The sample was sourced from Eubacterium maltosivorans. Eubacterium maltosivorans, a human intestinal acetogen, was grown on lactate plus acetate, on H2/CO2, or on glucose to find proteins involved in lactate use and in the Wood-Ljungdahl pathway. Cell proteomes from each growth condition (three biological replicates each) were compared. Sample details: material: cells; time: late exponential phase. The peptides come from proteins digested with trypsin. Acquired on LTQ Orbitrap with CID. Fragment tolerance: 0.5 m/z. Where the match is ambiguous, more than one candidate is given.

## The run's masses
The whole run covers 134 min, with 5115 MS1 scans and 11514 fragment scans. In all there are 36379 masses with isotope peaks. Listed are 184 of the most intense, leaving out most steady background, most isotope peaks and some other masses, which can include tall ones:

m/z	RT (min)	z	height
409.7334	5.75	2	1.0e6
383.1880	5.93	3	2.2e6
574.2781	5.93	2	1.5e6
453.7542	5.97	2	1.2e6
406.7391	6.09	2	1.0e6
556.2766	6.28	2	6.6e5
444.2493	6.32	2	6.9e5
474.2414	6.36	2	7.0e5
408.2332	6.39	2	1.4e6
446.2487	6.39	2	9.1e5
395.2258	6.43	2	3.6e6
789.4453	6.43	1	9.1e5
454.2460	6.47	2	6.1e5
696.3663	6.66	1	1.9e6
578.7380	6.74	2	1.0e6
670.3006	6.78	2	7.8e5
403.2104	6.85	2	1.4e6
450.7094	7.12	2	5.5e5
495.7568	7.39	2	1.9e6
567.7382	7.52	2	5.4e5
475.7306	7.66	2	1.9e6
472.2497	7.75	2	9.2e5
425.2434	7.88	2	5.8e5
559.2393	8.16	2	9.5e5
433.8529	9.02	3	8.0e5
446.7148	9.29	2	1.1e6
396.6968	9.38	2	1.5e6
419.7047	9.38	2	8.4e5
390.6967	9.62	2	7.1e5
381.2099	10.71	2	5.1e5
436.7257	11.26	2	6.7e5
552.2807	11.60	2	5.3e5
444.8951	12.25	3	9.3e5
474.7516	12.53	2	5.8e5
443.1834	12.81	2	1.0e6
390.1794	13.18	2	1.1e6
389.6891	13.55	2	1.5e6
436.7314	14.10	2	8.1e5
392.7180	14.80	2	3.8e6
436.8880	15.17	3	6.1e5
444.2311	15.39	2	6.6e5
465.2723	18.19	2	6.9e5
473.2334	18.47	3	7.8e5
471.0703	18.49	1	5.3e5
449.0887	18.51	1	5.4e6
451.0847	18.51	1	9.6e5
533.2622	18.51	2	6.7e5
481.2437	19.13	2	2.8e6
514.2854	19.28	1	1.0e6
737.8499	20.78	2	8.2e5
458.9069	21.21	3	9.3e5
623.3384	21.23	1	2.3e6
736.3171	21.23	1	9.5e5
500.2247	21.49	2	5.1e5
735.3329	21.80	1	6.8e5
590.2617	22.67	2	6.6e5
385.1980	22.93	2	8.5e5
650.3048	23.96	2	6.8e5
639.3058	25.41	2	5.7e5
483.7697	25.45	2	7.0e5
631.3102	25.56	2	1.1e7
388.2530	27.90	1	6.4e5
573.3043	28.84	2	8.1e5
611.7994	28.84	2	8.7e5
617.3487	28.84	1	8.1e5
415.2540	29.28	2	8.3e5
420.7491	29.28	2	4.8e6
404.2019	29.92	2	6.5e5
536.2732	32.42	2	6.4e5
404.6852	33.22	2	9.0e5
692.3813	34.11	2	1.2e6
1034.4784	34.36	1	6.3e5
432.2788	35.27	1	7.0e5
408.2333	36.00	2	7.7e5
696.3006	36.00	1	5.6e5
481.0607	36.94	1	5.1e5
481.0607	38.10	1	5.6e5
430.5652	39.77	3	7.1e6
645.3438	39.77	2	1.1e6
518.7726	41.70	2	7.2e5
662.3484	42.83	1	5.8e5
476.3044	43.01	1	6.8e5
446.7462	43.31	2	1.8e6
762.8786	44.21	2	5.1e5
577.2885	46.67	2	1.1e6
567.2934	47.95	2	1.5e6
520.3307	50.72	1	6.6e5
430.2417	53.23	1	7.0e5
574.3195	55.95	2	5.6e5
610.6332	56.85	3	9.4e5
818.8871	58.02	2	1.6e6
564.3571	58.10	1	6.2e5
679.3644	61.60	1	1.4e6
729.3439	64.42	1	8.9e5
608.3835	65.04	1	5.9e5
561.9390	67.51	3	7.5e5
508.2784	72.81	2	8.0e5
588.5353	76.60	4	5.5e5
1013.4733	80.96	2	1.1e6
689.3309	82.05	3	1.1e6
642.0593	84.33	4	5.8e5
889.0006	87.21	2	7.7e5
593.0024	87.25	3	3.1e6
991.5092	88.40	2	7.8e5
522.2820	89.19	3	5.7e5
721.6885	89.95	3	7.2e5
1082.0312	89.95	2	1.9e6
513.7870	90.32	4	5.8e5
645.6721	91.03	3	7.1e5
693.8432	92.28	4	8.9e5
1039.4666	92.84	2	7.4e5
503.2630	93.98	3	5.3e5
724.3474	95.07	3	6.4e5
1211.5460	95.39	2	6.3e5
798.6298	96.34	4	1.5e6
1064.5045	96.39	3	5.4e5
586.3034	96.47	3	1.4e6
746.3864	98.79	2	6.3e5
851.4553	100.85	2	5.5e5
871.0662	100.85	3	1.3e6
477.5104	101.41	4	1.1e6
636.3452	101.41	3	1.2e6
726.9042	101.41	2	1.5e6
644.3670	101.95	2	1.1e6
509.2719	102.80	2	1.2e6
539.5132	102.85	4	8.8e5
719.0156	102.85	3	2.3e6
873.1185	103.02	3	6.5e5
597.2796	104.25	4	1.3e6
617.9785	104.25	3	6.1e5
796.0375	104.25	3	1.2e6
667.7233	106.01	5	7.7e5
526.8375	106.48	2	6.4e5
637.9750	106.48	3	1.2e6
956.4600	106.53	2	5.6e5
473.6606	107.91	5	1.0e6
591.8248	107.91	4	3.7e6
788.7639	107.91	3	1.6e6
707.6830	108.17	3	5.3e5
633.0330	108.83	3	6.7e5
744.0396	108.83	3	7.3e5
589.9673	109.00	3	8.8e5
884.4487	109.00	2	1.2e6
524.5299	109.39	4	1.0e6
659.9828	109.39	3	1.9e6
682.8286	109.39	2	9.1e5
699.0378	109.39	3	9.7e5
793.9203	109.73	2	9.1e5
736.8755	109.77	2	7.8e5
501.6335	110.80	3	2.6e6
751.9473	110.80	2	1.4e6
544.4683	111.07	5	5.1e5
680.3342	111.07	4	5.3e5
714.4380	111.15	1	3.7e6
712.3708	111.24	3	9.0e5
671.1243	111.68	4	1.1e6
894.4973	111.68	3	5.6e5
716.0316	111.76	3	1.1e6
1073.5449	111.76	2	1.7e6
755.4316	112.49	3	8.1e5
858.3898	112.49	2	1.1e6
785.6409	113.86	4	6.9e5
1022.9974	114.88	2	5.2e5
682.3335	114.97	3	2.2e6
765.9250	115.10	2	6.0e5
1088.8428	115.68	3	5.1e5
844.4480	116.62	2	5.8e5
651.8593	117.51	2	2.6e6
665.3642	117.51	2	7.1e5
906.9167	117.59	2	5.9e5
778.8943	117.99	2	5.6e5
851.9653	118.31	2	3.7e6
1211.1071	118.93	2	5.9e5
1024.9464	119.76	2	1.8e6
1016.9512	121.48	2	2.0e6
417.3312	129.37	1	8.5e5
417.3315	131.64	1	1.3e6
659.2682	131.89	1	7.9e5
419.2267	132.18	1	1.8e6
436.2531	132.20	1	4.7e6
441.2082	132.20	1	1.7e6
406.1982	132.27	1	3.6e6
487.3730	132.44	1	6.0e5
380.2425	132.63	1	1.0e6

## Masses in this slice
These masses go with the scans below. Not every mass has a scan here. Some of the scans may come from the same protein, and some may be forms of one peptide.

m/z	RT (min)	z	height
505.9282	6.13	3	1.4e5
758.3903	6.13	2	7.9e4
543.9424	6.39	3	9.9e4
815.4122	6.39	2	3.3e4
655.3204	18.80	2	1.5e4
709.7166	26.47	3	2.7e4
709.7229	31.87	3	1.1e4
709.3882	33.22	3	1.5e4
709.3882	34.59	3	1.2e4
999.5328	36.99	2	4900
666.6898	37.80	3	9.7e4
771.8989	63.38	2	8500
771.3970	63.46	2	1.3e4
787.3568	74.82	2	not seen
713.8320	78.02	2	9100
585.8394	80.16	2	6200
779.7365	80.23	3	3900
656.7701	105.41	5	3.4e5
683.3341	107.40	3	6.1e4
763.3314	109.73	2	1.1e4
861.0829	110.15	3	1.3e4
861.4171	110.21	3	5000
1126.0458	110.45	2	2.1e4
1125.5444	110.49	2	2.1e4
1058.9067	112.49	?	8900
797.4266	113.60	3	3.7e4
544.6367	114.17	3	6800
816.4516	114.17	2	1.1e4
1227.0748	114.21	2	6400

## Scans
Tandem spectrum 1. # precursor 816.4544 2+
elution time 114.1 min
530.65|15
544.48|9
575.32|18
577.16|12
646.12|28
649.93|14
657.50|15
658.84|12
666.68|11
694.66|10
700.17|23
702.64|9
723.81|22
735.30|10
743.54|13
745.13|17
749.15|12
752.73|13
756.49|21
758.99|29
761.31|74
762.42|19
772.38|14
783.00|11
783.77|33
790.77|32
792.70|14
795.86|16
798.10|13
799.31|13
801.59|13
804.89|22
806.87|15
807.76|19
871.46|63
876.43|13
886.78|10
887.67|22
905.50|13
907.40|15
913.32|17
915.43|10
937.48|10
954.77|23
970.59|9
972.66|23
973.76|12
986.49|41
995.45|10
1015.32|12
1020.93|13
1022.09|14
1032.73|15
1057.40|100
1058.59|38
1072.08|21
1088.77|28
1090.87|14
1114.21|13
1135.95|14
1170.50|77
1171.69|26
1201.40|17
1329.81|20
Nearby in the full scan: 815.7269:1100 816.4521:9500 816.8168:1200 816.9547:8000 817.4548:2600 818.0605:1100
Peak identities: y5 at 544.48, y6 +L at 657.50, y7 +V at 756.49, y8 +D at 871.46, y9 +D at 986.49, y10 +A at 1057.40, y11 +L at 1170.50, y12++ +K at 649.93, y14++ +AF at 758.99, b5 at 575.32, b6 +A at 646.12, b7 +D at 761.31, b8 +D at 876.43, b11 +VLL at 1201.40, b12 +Q at 1329.81, b7 isotope at 762.42, y10 isotope at 1058.59, y11 isotope at 1171.69
Candidates: {"DAFKLADDVLLQGVK": 0.99}
From: Cell division protein FtsZ (ftsZ, A0A2A5T9U2)

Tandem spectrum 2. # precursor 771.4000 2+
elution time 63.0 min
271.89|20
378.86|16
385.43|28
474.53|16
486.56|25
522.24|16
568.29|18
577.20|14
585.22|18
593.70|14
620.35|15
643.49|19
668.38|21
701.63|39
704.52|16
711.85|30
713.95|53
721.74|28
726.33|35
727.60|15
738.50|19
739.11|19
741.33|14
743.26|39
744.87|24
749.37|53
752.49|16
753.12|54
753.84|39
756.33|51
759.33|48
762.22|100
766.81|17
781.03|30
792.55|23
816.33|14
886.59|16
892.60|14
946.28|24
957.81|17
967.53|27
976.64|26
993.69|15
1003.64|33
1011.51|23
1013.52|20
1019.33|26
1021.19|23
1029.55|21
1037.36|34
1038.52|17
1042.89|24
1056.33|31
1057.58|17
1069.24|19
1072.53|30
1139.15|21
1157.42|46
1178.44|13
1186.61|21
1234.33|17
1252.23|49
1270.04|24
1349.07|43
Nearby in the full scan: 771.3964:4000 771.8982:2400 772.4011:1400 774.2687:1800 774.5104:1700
Peak identities: y3 +LPR at 385.43, y8 at 886.59, y10 +DA at 1072.53, y11 +N at 1186.61, y11++ at 593.70, b6 at 585.22, b11 at 1056.33, b12 +T at 1157.42, b6-NH3 at 568.29, precursor-H2O++ at 762.22
Candidates: {"GVQANDADATLTLPR": 0.99}
From: Linear primary-alkylsulfatase (CPZ25_003235, A0A4P9C6Q5)

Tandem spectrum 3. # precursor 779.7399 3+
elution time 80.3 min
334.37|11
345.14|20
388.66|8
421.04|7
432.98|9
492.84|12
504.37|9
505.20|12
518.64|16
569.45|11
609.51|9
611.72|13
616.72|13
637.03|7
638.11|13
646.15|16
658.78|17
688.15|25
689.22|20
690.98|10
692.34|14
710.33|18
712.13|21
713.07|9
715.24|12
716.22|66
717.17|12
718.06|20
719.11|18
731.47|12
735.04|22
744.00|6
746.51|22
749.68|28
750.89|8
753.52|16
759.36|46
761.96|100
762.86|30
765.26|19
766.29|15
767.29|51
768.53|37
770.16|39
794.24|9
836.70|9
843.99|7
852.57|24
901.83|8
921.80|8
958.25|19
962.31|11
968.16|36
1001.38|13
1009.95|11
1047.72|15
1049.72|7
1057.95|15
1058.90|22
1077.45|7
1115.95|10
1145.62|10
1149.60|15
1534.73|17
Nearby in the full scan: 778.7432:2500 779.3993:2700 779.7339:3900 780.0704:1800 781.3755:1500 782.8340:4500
Peak identities: none
Candidates: unknown

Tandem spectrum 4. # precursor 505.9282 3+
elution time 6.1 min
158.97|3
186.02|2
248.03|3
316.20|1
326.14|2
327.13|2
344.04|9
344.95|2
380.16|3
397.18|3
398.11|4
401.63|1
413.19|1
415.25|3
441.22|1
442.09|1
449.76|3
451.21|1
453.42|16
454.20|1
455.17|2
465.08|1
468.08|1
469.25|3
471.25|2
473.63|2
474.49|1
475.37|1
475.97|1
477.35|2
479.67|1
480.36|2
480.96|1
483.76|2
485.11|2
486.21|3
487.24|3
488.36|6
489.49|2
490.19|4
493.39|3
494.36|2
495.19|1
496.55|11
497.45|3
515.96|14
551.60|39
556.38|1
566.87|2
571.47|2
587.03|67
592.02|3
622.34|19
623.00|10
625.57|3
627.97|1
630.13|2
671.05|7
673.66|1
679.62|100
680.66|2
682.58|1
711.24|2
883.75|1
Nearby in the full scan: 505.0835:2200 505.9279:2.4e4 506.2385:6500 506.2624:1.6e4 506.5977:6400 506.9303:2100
Peak identities: y2 +TK at 248.03, y10++ at 515.96, y11++ +A at 551.60, y12++ +A at 587.03, y13++ +A at 622.34, y14++ +N at 679.62, y14+++ at 453.42, b2 +SA at 158.97, b4 +NA at 344.04, b6 +AA at 486.21, b5-H2O at 397.18, b5-NH3 at 398.11
Candidates: {"SANAAAANTAAKPETK": 0.99}
From: Cell division protein FtsZ (ftsZ, A0A2A5T9U2)

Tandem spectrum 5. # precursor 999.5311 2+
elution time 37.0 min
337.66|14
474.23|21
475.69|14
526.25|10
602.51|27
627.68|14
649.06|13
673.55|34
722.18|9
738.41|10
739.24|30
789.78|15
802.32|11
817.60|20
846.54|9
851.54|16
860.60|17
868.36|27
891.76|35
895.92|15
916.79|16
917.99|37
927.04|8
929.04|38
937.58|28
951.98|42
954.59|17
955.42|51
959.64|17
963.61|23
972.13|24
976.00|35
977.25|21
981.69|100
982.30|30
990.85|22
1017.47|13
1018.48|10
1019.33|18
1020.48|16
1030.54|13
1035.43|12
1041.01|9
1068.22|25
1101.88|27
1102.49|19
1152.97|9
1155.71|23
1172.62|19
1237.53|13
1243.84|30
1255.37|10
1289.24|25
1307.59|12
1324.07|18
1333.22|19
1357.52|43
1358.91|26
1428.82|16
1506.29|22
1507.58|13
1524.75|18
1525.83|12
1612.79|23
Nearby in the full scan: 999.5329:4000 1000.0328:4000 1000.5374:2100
Peak identities: y5 at 602.51, y6 +A at 673.55, y9 +NTA at 959.64, y10 +A at 1030.54, y11 +A at 1101.88, y12 +A at 1172.62, y13 +A at 1243.84, y15 +AN at 1428.82, y12-NH3 at 1155.71, precursor-H2O++ at 990.85
Candidates: {"AAILNSANAAAANTAAKPETK": 0.99}
From: Cell division protein FtsZ (ftsZ, A0A2A5T9U2)

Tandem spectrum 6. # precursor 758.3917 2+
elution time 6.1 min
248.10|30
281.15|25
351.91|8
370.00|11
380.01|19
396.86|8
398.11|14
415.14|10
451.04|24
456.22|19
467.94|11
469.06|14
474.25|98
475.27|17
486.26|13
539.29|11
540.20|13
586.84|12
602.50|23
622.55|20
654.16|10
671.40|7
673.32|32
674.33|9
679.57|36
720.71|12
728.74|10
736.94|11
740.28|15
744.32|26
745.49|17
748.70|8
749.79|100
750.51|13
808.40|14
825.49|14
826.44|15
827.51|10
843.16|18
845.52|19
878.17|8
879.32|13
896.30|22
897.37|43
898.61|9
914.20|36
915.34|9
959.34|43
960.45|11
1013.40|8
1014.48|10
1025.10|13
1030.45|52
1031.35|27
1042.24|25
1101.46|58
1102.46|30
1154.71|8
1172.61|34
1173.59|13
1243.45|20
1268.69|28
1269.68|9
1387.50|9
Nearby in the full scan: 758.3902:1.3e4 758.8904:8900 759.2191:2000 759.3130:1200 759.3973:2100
Same neutral mass as scan 4, at another charge and at about the same time. Recurring here: that scan's b6, y2, y12++, y13++ and y14++.
Peak identities: y2 +TK at 248.10, y4 +PE at 474.25, y5 +K at 602.50, y6 +A at 673.32, y7 +A at 744.32, y8 +T at 845.52, y9 +N at 959.34, y10 +A at 1030.45, y11 +A at 1101.46, y12 +A at 1172.61, y12++ at 586.84, y13 +A at 1243.45, y13++ at 622.55, y14++ +N at 679.57, b5 at 415.14, b6 +A at 486.26, b8 +AN at 671.40, b10 +TA at 843.16, b11 +A at 914.20, b14 +KPE at 1268.69, y4-H2O at 456.22, y10-NH3 at 1013.40, b5-H2O at 396.86, b5-NH3 at 398.11, b6-NH3 at 469.06, b7-H2O at 539.29, b7-NH3 at 540.20, b8-NH3 at 654.16, b11-H2O at 896.30, b11-NH3 at 897.37, precursor-H2O++ at 749.79, y4 isotope at 475.27, y6 isotope at 674.33, b11 isotope at 915.34, y9 isotope at 960.45, y10 isotope at 1031.35, y11 isotope at 1102.46, y12 isotope at 1173.59, b14 isotope at 1269.68
Candidates: {"SANAAAANTAAKPETK": 0.99}
From: Cell division protein FtsZ (ftsZ, A0A2A5T9U2)

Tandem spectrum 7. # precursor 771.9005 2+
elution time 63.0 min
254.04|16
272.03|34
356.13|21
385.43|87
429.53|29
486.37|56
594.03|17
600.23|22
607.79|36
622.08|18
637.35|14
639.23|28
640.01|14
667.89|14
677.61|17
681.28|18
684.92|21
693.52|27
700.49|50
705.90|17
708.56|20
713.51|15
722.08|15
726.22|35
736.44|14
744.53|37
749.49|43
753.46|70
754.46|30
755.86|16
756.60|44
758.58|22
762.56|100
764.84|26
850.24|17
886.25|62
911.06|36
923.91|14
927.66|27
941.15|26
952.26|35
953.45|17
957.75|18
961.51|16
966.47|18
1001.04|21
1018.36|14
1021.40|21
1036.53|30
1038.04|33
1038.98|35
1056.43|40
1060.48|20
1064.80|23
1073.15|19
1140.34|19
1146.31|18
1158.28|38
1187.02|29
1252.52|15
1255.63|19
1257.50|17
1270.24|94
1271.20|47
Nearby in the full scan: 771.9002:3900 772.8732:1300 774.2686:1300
Peak identities: y2 +PR at 272.03, y3 +L at 385.43, y4 +T at 486.37, y6 +TL at 700.49, y8 +DA at 886.25, y9 +A at 957.75, y11++ +ND at 594.03, y12 +A at 1257.50, y13++ +Q at 693.52, b4 at 356.13, b11 at 1056.43, y2-H2O at 254.04, b7-NH3 at 639.23, b13-H2O at 1252.52, precursor-H2O++ at 762.56
Candidates: {"GVQANDADATLTLPR selected as M+1": 0.99}
From: Linear primary-alkylsulfatase (CPZ25_003235, A0A4P9C6Q5)

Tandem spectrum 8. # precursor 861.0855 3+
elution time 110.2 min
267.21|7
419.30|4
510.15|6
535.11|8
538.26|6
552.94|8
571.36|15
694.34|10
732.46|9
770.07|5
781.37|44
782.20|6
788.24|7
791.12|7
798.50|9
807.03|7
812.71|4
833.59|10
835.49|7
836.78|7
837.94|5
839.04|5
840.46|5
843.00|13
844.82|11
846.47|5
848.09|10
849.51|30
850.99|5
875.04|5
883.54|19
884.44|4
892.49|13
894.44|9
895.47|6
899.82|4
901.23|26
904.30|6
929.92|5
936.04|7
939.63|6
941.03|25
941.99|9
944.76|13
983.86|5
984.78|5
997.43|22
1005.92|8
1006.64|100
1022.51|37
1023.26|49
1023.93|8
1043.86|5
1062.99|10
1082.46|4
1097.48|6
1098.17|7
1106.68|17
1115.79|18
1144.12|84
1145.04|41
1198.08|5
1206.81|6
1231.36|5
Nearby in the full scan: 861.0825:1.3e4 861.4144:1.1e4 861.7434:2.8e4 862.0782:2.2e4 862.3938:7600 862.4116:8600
Peak identities: y7 at 732.46, y8 +T at 833.59, y15++ at 791.12, y16++ +N at 848.09, y17++ +A at 883.54, y18++ +D at 941.03, y19++ +Y at 1022.51, y20++ +W at 1115.79, y21++ +G at 1144.12, b4 at 538.26, b13++ at 770.07, y20-H2O++ at 1106.68, a2 at 267.21
Candidates: {"YMGWYDANPVNLNPLTPSDSAKK": 0.99}
From: Linear primary-alkylsulfatase (CPZ25_003235, A0A4P9C6Q5)

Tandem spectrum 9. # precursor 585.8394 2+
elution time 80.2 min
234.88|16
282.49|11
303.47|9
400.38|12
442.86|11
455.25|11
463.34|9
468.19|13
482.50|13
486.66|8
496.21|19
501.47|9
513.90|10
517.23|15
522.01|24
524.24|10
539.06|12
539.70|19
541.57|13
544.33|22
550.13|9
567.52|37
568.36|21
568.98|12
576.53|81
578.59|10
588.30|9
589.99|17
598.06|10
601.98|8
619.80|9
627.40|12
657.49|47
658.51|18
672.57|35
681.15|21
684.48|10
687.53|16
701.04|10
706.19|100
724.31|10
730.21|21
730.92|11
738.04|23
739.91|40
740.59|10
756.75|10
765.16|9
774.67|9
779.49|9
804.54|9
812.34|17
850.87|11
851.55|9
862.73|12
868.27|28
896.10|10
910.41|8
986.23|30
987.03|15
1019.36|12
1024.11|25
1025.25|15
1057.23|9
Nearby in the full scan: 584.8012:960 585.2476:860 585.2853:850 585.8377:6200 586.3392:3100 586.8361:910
Relative to scan 1, this peptide measures about 461.23 Da lighter. The peaks in common include scan 1's y5 and y6. Shifted by that mass: that scan's b12 to 868.27 (b8 here).
Peak identities: y5 at 544.33, y6 +L at 657.49, b6 at 627.40, b8 +LQ at 868.27, b5-H2O at 496.21, precursor-H2O++ at 576.53, y6 isotope at 658.51
Candidates: {"LADDVLLQGVK": 0.99}
From: Cell division protein FtsZ (ftsZ, A0A2A5T9U2)

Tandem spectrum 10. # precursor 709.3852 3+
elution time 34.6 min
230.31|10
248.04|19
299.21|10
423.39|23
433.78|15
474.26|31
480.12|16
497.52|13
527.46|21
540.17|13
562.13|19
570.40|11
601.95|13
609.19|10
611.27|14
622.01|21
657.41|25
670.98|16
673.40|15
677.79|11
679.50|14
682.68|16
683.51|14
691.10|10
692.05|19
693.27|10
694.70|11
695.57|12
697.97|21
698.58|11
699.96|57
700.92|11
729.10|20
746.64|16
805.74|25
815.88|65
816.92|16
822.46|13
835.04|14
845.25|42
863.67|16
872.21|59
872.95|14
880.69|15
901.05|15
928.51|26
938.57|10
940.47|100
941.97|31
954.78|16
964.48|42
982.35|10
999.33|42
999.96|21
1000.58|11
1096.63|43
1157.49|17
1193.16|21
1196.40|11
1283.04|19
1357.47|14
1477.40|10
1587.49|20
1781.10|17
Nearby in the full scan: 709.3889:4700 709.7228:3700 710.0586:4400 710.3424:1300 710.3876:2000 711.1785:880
Relative to scan 6, this peptide measures about 610.36 Da heavier. Shared peaks include scan 6's y2, y4, y6, y8 and y14++. Moved by the same mass: scan 6's b6 to 1096.63 (b12 here).
Peak identities: y2 +TK at 248.04, y4 +PE at 474.26, y6 +AK at 673.40, y8 +TA at 845.25, y8++ at 423.39, y14 at 1357.47, y14++ at 679.50, y17++ +NSA at 815.88, y18++ +L at 872.21, y19++ +I at 928.51, y20++ +A at 964.48, y21++ +A at 999.33, b6 at 611.27, b12 at 1096.63, b15++ +ANT at 692.05, b20++ at 940.47, b5-NH3 or y9++ at 480.12
Candidates: {"KAAILNSANAAAANTAAKPETK": 0.99}
From: Cell division protein FtsZ (ftsZ, A0A2A5T9U2)

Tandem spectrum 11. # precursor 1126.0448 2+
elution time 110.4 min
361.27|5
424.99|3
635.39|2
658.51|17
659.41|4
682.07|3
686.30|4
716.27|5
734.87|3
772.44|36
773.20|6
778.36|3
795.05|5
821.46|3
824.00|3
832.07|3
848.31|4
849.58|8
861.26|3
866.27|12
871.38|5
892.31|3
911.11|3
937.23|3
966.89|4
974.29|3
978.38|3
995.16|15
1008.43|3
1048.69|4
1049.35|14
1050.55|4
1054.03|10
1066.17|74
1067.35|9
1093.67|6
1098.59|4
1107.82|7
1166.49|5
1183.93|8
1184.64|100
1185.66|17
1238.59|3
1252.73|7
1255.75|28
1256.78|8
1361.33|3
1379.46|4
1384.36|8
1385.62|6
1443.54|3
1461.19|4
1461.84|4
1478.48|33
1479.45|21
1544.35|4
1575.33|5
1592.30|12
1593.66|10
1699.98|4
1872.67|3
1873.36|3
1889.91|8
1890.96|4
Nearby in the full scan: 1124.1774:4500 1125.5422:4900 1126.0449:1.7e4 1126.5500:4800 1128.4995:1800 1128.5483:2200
Peak identities: y2 +WR at 361.27, y5 +PSL at 658.51, y6 +N at 772.44, y7 +V at 871.38, y10 +PDT at 1184.64, y11 +A at 1255.75, y12 +E at 1384.36, y18++ at 1008.43, b7 at 795.05, b8 +A at 866.27, b9 +E at 995.16, b10 +A at 1066.17, b13 +PDT at 1379.46, b14 +V at 1478.48, b15 +N at 1592.30, b18 +PSL at 1889.91, y10-H2O at 1166.49, y11-NH3 at 1238.59, b7-NH3 at 778.36, b8-H2O at 848.31, b9-NH3 at 978.38, b10-NH3 at 1049.35, b18-NH3 at 1872.67, a4 at 424.99, y15++ or b8-NH3 at 849.58, y5 isotope at 659.41, b10 isotope at 1067.35, y10 isotope at 1185.66, y11 isotope at 1256.78, b14 isotope at 1479.45, b18 isotope at 1890.96
Candidates: {"AYAFVENAEAPDTVNPSLWR selected as M+1": 0.99}
From: Linear primary-alkylsulfatase (CPZ25_003235, A0A4P9C6Q5)

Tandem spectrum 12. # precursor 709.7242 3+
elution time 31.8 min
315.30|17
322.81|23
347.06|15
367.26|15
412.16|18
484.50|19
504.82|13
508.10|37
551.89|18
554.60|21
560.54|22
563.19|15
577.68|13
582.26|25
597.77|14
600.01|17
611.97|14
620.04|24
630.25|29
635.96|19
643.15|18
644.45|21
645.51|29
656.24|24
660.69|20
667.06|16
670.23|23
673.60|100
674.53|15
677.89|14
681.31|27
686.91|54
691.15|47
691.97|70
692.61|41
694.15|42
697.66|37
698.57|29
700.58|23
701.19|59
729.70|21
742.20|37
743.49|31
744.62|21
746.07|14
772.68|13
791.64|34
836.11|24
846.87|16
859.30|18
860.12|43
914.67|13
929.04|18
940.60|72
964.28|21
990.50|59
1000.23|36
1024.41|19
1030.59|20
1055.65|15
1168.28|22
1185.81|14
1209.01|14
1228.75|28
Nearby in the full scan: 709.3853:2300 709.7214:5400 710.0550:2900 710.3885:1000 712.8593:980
Peak identities: y6 at 673.60, y10 at 1030.59, y20++ at 964.28, b15++ at 691.97, b21++ at 990.50, b4-NH3 at 367.26, b7-NH3 at 681.31, y6 isotope at 674.53
Candidates: {"KAAILNSANAAAANTAAKPETK selected as M+1": 0.35, "KAAILNSAN[Deamidated]AAAANTAAKPETK": 0.10, "KAAILN[Deamidated]SANAAAANTAAKPETK": 0.05}
From: Cell division protein FtsZ (ftsZ, A0A2A5T9U2), if the peptide is right

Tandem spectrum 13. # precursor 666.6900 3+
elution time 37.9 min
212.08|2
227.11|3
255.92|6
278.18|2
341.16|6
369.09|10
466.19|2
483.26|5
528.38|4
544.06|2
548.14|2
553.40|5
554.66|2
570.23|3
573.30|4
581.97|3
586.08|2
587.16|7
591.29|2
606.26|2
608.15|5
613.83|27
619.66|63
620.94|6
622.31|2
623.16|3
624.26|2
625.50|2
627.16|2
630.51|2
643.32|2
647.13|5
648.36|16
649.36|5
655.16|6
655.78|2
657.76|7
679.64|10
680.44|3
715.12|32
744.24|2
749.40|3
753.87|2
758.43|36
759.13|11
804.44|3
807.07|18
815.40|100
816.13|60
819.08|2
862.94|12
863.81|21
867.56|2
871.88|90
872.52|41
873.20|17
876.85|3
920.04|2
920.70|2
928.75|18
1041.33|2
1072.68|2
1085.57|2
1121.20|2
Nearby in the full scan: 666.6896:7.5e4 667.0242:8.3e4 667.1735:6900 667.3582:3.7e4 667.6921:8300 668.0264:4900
Relative to scan 10, the neutral mass is about 128.09 Da lighter. The peaks in common include that scan's y14++, y17++, y18++ and y19++. Shifted by that mass: scan 10's b6 to 483.26 (b5 here).
Peak identities: y7 at 744.24, y12++ at 587.16, y14++ +NA at 679.64, y15++ +A at 715.12, y16++ +S at 758.43, y17++ +N at 815.40, y18++ +L at 871.88, y19++ +I at 928.75, y19+++ at 619.66, b4 at 369.09, b5 +N at 483.26, b6 +S at 570.23, y18-H2O++ at 862.94
Candidates: {"AAILNSANAAAANTAAKPETK": 0.90}
From: Cell division protein FtsZ (ftsZ, A0A2A5T9U2)

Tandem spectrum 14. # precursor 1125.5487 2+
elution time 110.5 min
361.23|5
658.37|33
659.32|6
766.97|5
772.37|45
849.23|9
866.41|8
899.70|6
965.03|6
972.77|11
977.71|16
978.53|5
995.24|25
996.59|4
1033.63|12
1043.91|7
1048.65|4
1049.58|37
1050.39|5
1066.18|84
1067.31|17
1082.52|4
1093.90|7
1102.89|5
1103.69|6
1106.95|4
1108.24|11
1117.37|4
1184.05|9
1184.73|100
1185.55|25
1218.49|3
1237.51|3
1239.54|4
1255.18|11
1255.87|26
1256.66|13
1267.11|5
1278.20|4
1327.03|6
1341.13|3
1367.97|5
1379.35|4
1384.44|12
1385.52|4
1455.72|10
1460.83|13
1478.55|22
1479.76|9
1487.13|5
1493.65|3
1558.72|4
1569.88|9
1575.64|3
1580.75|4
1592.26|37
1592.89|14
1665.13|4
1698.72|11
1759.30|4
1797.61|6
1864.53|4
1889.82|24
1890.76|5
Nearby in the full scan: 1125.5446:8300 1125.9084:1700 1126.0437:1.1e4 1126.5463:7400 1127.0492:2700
Peak identities: y2 +WR at 361.23, y5 +PSL at 658.37, y6 +N at 772.37, y10 at 1184.73, y11 +A at 1255.87, y12 +E at 1384.44, y13 +A at 1455.72, y14 +N at 1569.88, y15 +E at 1698.72, y16 +V at 1797.61, y16++ at 899.70, b8 at 866.41, b9 +E at 995.24, b10 +A at 1066.18, b13 +PDT at 1379.35, b14 +V at 1478.55, b15 +N at 1592.89, b18 +PSL at 1889.82, y11-H2O at 1237.51, b8-NH3 at 849.23, b15-NH3 at 1575.64, y17++ or y8 at 972.77, y5 isotope at 659.32, b10 isotope at 1067.31, y10 isotope at 1185.55, y12 isotope at 1385.52, b18 isotope at 1890.76
Candidates: {"AYAFVENAEAPDTVNPSLWR": 0.99}
From: Linear primary-alkylsulfatase (CPZ25_003235, A0A4P9C6Q5)

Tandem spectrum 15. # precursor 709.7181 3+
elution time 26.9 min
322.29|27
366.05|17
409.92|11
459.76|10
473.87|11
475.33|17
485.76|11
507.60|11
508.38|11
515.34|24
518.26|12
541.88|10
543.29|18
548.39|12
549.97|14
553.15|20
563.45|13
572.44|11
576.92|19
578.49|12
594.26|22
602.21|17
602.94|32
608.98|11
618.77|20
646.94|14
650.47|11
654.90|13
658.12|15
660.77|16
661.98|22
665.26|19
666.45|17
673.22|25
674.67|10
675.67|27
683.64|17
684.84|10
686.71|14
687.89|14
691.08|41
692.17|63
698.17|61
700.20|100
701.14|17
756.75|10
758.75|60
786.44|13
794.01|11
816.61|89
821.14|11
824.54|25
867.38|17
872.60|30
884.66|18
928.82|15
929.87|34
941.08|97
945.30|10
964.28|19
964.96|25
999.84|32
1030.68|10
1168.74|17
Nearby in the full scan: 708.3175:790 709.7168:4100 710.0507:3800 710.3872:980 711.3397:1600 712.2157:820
Against scan 10, this peptide measures about 1.00 Da heavier. Shared peaks include that scan's b15++, y6, y18++, y19++ and y20++.
Peak identities: y5 at 602.21, y6 +A at 673.22, y16++ at 758.75, y18++ +LN at 872.60, y19++ +I at 928.82, y20++ +A at 964.28, y21++ +A at 999.84, b7 at 698.17, b15++ at 692.17, b4-H2O at 366.05, b6-NH3 at 594.26
Candidates: {"KAAILNSAN[Deamidated]AAAANTAAKPETK": 0.65, "KAAILN[Deamidated]SANAAAANTAAKPETK": 0.30}
From: Cell division protein FtsZ (ftsZ, A0A2A5T9U2)

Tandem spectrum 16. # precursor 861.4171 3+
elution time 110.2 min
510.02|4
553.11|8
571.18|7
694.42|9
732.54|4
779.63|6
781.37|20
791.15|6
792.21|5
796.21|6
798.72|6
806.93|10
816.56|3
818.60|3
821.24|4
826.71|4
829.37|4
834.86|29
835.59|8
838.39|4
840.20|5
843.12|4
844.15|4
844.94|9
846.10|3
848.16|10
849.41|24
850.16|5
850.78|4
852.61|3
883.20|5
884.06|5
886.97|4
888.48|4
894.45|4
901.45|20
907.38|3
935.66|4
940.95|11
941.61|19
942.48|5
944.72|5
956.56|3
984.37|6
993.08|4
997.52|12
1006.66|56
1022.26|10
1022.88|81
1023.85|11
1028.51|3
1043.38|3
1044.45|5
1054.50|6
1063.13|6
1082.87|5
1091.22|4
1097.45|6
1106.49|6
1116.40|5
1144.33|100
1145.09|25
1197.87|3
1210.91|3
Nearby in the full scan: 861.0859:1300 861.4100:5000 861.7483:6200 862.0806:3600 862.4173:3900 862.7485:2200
Peak identities: y17++ at 884.06, y18++ +D at 941.61, y19++ +Y at 1022.88, y21++ +GW at 1144.33
Candidates: {"YMGWYDANPVN[Deamidated]LNPLTPSDSAKK": 0.30, "YMGWYDANPVNLNPLTPSDSAKK selected as M+1": 0.20, "YMGWYDAN[Deamidated]PVNLNPLTPSDSAKK": 0.20, "YMGWYDANPVNLN[Deamidated]PLTPSDSAKK": 0.15}
From: Linear primary-alkylsulfatase (CPZ25_003235, A0A4P9C6Q5)

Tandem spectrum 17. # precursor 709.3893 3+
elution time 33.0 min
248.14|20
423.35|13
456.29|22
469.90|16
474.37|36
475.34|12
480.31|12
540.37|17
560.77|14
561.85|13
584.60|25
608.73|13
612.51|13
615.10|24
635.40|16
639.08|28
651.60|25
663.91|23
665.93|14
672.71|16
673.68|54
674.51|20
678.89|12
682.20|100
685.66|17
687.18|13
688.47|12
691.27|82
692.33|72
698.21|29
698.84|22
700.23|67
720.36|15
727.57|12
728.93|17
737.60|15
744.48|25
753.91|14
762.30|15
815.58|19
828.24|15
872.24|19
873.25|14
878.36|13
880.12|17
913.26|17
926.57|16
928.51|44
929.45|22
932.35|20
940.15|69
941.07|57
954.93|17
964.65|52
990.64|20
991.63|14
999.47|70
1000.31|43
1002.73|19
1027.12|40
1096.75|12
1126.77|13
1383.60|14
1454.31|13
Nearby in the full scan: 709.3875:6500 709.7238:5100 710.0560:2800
The same precursor as scan 10, but 2 min earlier. Recurring here: that scan's y2, y4, y6, y8++, y17++, y18++, y19++ and y21++.
Peak identities: y2 +TK at 248.14, y4 +PE at 474.37, y6 +AK at 673.68, y7 +A at 744.48, y8++ +T at 423.35, y17++ at 815.58, y18++ +L at 872.24, y19++ +I at 928.51, y21++ +AA at 999.47, b12 at 1096.75, b13++ +A at 584.60, b20++ at 940.15, y4-H2O at 456.29, y9++ or b5-NH3 at 480.31, b16++ or y7-NH3 at 727.57, b21++ or y21-H2O++ at 990.64, y4 isotope at 475.34, y6 isotope at 674.51
Candidates: {"KAAILNSANAAAANTAAKPETK": 0.99}
From: Cell division protein FtsZ (ftsZ, A0A2A5T9U2)

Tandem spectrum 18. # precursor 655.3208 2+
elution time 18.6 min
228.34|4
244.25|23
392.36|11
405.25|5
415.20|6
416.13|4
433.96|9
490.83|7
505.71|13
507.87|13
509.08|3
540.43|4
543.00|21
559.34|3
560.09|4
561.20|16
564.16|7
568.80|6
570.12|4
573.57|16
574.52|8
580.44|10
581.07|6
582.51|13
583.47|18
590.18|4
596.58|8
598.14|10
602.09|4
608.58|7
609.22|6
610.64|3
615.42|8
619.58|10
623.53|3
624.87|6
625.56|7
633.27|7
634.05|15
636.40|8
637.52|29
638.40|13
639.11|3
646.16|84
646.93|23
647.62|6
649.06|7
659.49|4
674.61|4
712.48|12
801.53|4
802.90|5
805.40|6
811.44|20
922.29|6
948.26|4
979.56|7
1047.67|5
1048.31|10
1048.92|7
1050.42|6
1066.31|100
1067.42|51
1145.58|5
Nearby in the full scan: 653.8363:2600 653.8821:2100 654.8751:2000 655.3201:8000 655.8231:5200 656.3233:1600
Peak identities: none
Candidates: not identified

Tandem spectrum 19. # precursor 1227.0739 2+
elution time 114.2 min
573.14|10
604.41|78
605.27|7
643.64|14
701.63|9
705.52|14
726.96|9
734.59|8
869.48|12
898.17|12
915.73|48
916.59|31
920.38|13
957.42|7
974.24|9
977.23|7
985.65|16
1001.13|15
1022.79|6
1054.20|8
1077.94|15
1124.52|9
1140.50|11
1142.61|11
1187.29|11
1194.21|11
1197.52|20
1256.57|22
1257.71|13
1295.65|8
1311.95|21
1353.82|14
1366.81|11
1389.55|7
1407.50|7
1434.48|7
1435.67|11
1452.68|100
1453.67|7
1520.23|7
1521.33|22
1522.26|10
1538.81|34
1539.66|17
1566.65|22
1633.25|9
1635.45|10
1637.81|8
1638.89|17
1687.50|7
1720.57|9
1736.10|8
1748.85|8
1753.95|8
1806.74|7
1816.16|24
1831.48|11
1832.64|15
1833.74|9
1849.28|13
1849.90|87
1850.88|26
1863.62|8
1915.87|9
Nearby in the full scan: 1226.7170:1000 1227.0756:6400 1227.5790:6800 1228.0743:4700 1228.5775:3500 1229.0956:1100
Relative to scan 8, the neutral mass is about 128.10 Da lighter. Moved by the same mass, divided by the ion's charge: that scan's y7 to 604.41 (y6 here), y8 to 705.52 (y7 here), y15++ to 726.96 (y14++ here).
Peak identities: y6 at 604.41, y7 +T at 705.52, y9 +PL at 915.73, y11 +LN at 1142.61, y12 +N at 1256.57, y14 +PV at 1452.68, y14++ at 726.96, y15 +N at 1566.65, y16 +A at 1637.81, y18 +YD at 1915.87, b10 at 1197.52, b13 +NLN at 1538.81, b15 +PL at 1748.85, b16 +T at 1849.90, b7-H2O at 869.48, b12-NH3 at 1407.50, y6 isotope at 605.27, y9 isotope at 916.59, y12 isotope at 1257.71, y14 isotope at 1453.67, b13 isotope at 1539.66, b16 isotope at 1850.88
Candidates: {"YMGWYDANPVNLNPLTPSDSAK": 0.99}
From: Linear primary-alkylsulfatase (CPZ25_003235, A0A4P9C6Q5)

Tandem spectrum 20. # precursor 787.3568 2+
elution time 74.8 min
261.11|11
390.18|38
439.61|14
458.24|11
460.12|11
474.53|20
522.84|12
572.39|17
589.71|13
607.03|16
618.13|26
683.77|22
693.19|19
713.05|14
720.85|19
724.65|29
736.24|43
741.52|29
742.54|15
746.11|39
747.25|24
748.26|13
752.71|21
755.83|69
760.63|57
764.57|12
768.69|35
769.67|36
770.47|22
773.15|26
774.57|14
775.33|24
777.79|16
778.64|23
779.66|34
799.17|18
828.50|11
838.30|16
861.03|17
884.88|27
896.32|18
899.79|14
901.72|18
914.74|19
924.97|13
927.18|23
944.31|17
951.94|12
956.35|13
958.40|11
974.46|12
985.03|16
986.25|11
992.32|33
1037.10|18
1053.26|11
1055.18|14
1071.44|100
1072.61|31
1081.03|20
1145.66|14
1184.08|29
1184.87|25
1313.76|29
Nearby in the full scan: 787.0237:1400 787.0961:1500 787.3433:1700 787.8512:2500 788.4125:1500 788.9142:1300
Peak identities: y6 at 736.24, y8 +GY at 956.35, y9 +D at 1071.44, y11 +EL at 1313.76, b2 +M[Oxidation]I at 261.11, b3 +E at 390.18, b5 +LD at 618.13, b7 +GY at 838.30, precursor-H2O++ at 778.64, y9 isotope at 1072.61
Candidates: {"M[Oxidation]IELDGYNDNFAR": 0.90}
From: Cell division protein FtsZ (ftsZ, A0A2A5T9U2)

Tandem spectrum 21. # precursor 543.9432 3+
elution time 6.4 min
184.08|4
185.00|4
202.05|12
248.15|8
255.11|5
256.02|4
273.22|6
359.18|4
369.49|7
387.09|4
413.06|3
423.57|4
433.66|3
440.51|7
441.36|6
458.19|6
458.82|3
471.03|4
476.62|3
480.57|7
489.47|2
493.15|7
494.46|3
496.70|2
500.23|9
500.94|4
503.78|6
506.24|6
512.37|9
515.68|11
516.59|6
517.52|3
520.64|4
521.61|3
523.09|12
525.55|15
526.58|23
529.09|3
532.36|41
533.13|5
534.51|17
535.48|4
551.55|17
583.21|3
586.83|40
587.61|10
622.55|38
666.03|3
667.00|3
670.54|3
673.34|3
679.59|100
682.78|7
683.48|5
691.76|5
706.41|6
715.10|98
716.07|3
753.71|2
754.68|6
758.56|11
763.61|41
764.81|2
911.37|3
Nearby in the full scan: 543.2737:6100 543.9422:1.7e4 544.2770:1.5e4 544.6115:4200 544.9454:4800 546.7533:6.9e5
Relative to scan 6, the neutral mass is about 114.04 Da heavier. Shared peaks include scan 6's y2, y6, y12++, y13++ and y14++.
Peak identities: y2 +TK at 248.15, y6 at 673.34, y10++ at 515.68, y11++ +A at 551.55, y12++ +A at 586.83, y13++ +A at 622.55, y14++ +N at 679.59, y15++ +A at 715.10, y16++ +S at 758.56, b2 +NS at 202.05, b3 +A at 273.22, b4 +N at 387.09, b5 +A at 458.19, b2-H2O at 184.08, b3-H2O at 255.11
Candidates: {"NSANAAAANTAAKPETK": 0.99}
From: Cell division protein FtsZ (ftsZ, A0A2A5T9U2)

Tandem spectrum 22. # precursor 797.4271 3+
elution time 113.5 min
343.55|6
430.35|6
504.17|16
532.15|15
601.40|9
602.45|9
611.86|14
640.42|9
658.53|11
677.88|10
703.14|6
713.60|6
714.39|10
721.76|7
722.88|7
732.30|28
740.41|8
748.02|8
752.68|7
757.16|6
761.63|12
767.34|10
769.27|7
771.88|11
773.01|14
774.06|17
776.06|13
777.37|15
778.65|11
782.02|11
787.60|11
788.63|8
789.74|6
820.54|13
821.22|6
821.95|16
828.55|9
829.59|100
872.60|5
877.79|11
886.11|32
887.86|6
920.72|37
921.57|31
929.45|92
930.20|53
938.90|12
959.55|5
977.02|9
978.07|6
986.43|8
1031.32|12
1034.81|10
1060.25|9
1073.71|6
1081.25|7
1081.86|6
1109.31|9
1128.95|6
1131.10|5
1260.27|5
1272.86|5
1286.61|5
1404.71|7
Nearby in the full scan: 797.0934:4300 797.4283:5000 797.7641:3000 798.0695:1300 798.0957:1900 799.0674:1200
Peak identities: y13++ at 721.76, y15++ +NT at 829.59, y16++ +I at 886.11, b5 at 532.15, b7 +SI at 732.30, y15-H2O++ at 820.54, y17-H2O++ at 920.72, y18-H2O++ at 977.02, b6-H2O at 601.40, b7-H2O at 714.39, b12-H2O at 1286.61, y17++ or b9-H2O at 929.45
Candidates: {"GVDFISINTDNQALALTLAEKR selected as M+1": 0.30, "GVDFISINTDN[Deamidated]QALALTLAEKR": 0.20, "GVDFISINTDNQ[Deamidated]ALALTLAEKR": 0.05}
From: Cell division protein FtsZ (ftsZ, A0A2A5T9U2), if the peptide is right

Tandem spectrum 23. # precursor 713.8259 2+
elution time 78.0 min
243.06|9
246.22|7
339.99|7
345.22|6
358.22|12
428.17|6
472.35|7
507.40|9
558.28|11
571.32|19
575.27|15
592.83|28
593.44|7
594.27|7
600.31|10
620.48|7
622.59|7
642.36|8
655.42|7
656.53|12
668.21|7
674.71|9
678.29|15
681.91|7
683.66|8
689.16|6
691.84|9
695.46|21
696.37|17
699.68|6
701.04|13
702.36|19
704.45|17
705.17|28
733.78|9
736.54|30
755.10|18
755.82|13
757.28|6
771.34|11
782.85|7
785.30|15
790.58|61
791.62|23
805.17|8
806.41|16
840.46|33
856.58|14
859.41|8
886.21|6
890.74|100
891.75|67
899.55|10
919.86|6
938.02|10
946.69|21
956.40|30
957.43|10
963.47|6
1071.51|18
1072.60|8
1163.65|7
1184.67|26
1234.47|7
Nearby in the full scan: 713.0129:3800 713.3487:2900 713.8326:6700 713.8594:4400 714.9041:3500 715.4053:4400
Against scan 20, the neutral mass is about 147.06 Da lighter. The peaks in common include scan 20's y6, y8 and y9. Moved by the same mass: scan 20's b3 to 243.06 (b2 here).
Peak identities: y2 +AR at 246.22, y4 +NF at 507.40, y5 +D at 622.59, y6 +N at 736.54, y7 +Y at 899.55, y8 +G at 956.40, y9 +D at 1071.51, y10 +L at 1184.67, y10++ at 592.83, b2 +IE at 243.06, b10-H2O at 1163.65, b11-H2O at 1234.47, precursor-H2O++ at 705.17, y8 isotope at 957.43, y9 isotope at 1072.60
Candidates: {"IELDGYNDNFAR": 0.90}
From: Cell division protein FtsZ (ftsZ, A0A2A5T9U2)

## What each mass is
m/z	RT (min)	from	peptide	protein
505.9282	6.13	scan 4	SANAAAANTAAKPETK	ftsZ
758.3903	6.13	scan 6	SANAAAANTAAKPETK	ftsZ
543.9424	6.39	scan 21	NSANAAAANTAAKPETK	ftsZ
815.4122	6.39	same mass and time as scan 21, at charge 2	NSANAAAANTAAKPETK	ftsZ
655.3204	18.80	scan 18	not assigned	-
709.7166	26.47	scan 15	KAAILNSAN[Deamidated]AAAANTAAKPETK (site uncertain)	ftsZ
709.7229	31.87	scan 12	KAAILNSANAAAANTAAKPETK selected as M+1 (only a guess)	ftsZ, if the peptide is right
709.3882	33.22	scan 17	KAAILNSANAAAANTAAKPETK	ftsZ
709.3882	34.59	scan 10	KAAILNSANAAAANTAAKPETK	ftsZ
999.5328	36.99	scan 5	AAILNSANAAAANTAAKPETK	ftsZ
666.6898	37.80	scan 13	AAILNSANAAAANTAAKPETK	ftsZ
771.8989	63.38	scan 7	GVQANDADATLTLPR selected as M+1	Linear primary-alkylsulfatase (A0A4P9C6Q5)
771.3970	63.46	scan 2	GVQANDADATLTLPR	Linear primary-alkylsulfatase (A0A4P9C6Q5)
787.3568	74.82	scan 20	M[Oxidation]IELDGYNDNFAR	ftsZ
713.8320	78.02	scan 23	IELDGYNDNFAR	ftsZ
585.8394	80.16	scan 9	LADDVLLQGVK	ftsZ
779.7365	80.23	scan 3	not assigned	-
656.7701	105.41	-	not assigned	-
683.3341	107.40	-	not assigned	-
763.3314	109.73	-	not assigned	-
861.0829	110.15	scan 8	YMGWYDANPVNLNPLTPSDSAKK	Linear primary-alkylsulfatase (A0A4P9C6Q5)
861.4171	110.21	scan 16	YMGWYDANPVN[Deamidated]LNPLTPSDSAKK (uncertain)	Linear primary-alkylsulfatase (A0A4P9C6Q5)
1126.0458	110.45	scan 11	AYAFVENAEAPDTVNPSLWR selected as M+1	Linear primary-alkylsulfatase (A0A4P9C6Q5)
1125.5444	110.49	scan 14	AYAFVENAEAPDTVNPSLWR	Linear primary-alkylsulfatase (A0A4P9C6Q5)
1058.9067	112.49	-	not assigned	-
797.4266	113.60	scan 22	GVDFISINTDNQALALTLAEKR selected as M+1 (only a guess)	ftsZ, if the peptide is right
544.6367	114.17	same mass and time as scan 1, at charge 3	DAFKLADDVLLQGVK	ftsZ
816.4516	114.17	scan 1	DAFKLADDVLLQGVK	ftsZ
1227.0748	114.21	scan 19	YMGWYDANPVNLNPLTPSDSAK	Linear primary-alkylsulfatase (A0A4P9C6Q5)

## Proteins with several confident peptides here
- Scans 1, 4, 5, 6, 9, 10, 13, 15, 17, 20, 21 and 23: 8 peptides of Cell division protein FtsZ (ftsZ, A0A2A5T9U2). These scans cover residues 1-13, 181-195 and 325-346 of its 364 residues. Scans 12 and 22 may belong here too.
- Scans 2, 7, 8, 11, 14, 16 and 19: 4 peptides of Linear primary-alkylsulfatase (CPZ25_003235, A0A4P9C6Q5). These scans cover residues 90-109, 431-453 and 599-613 of its 659 residues.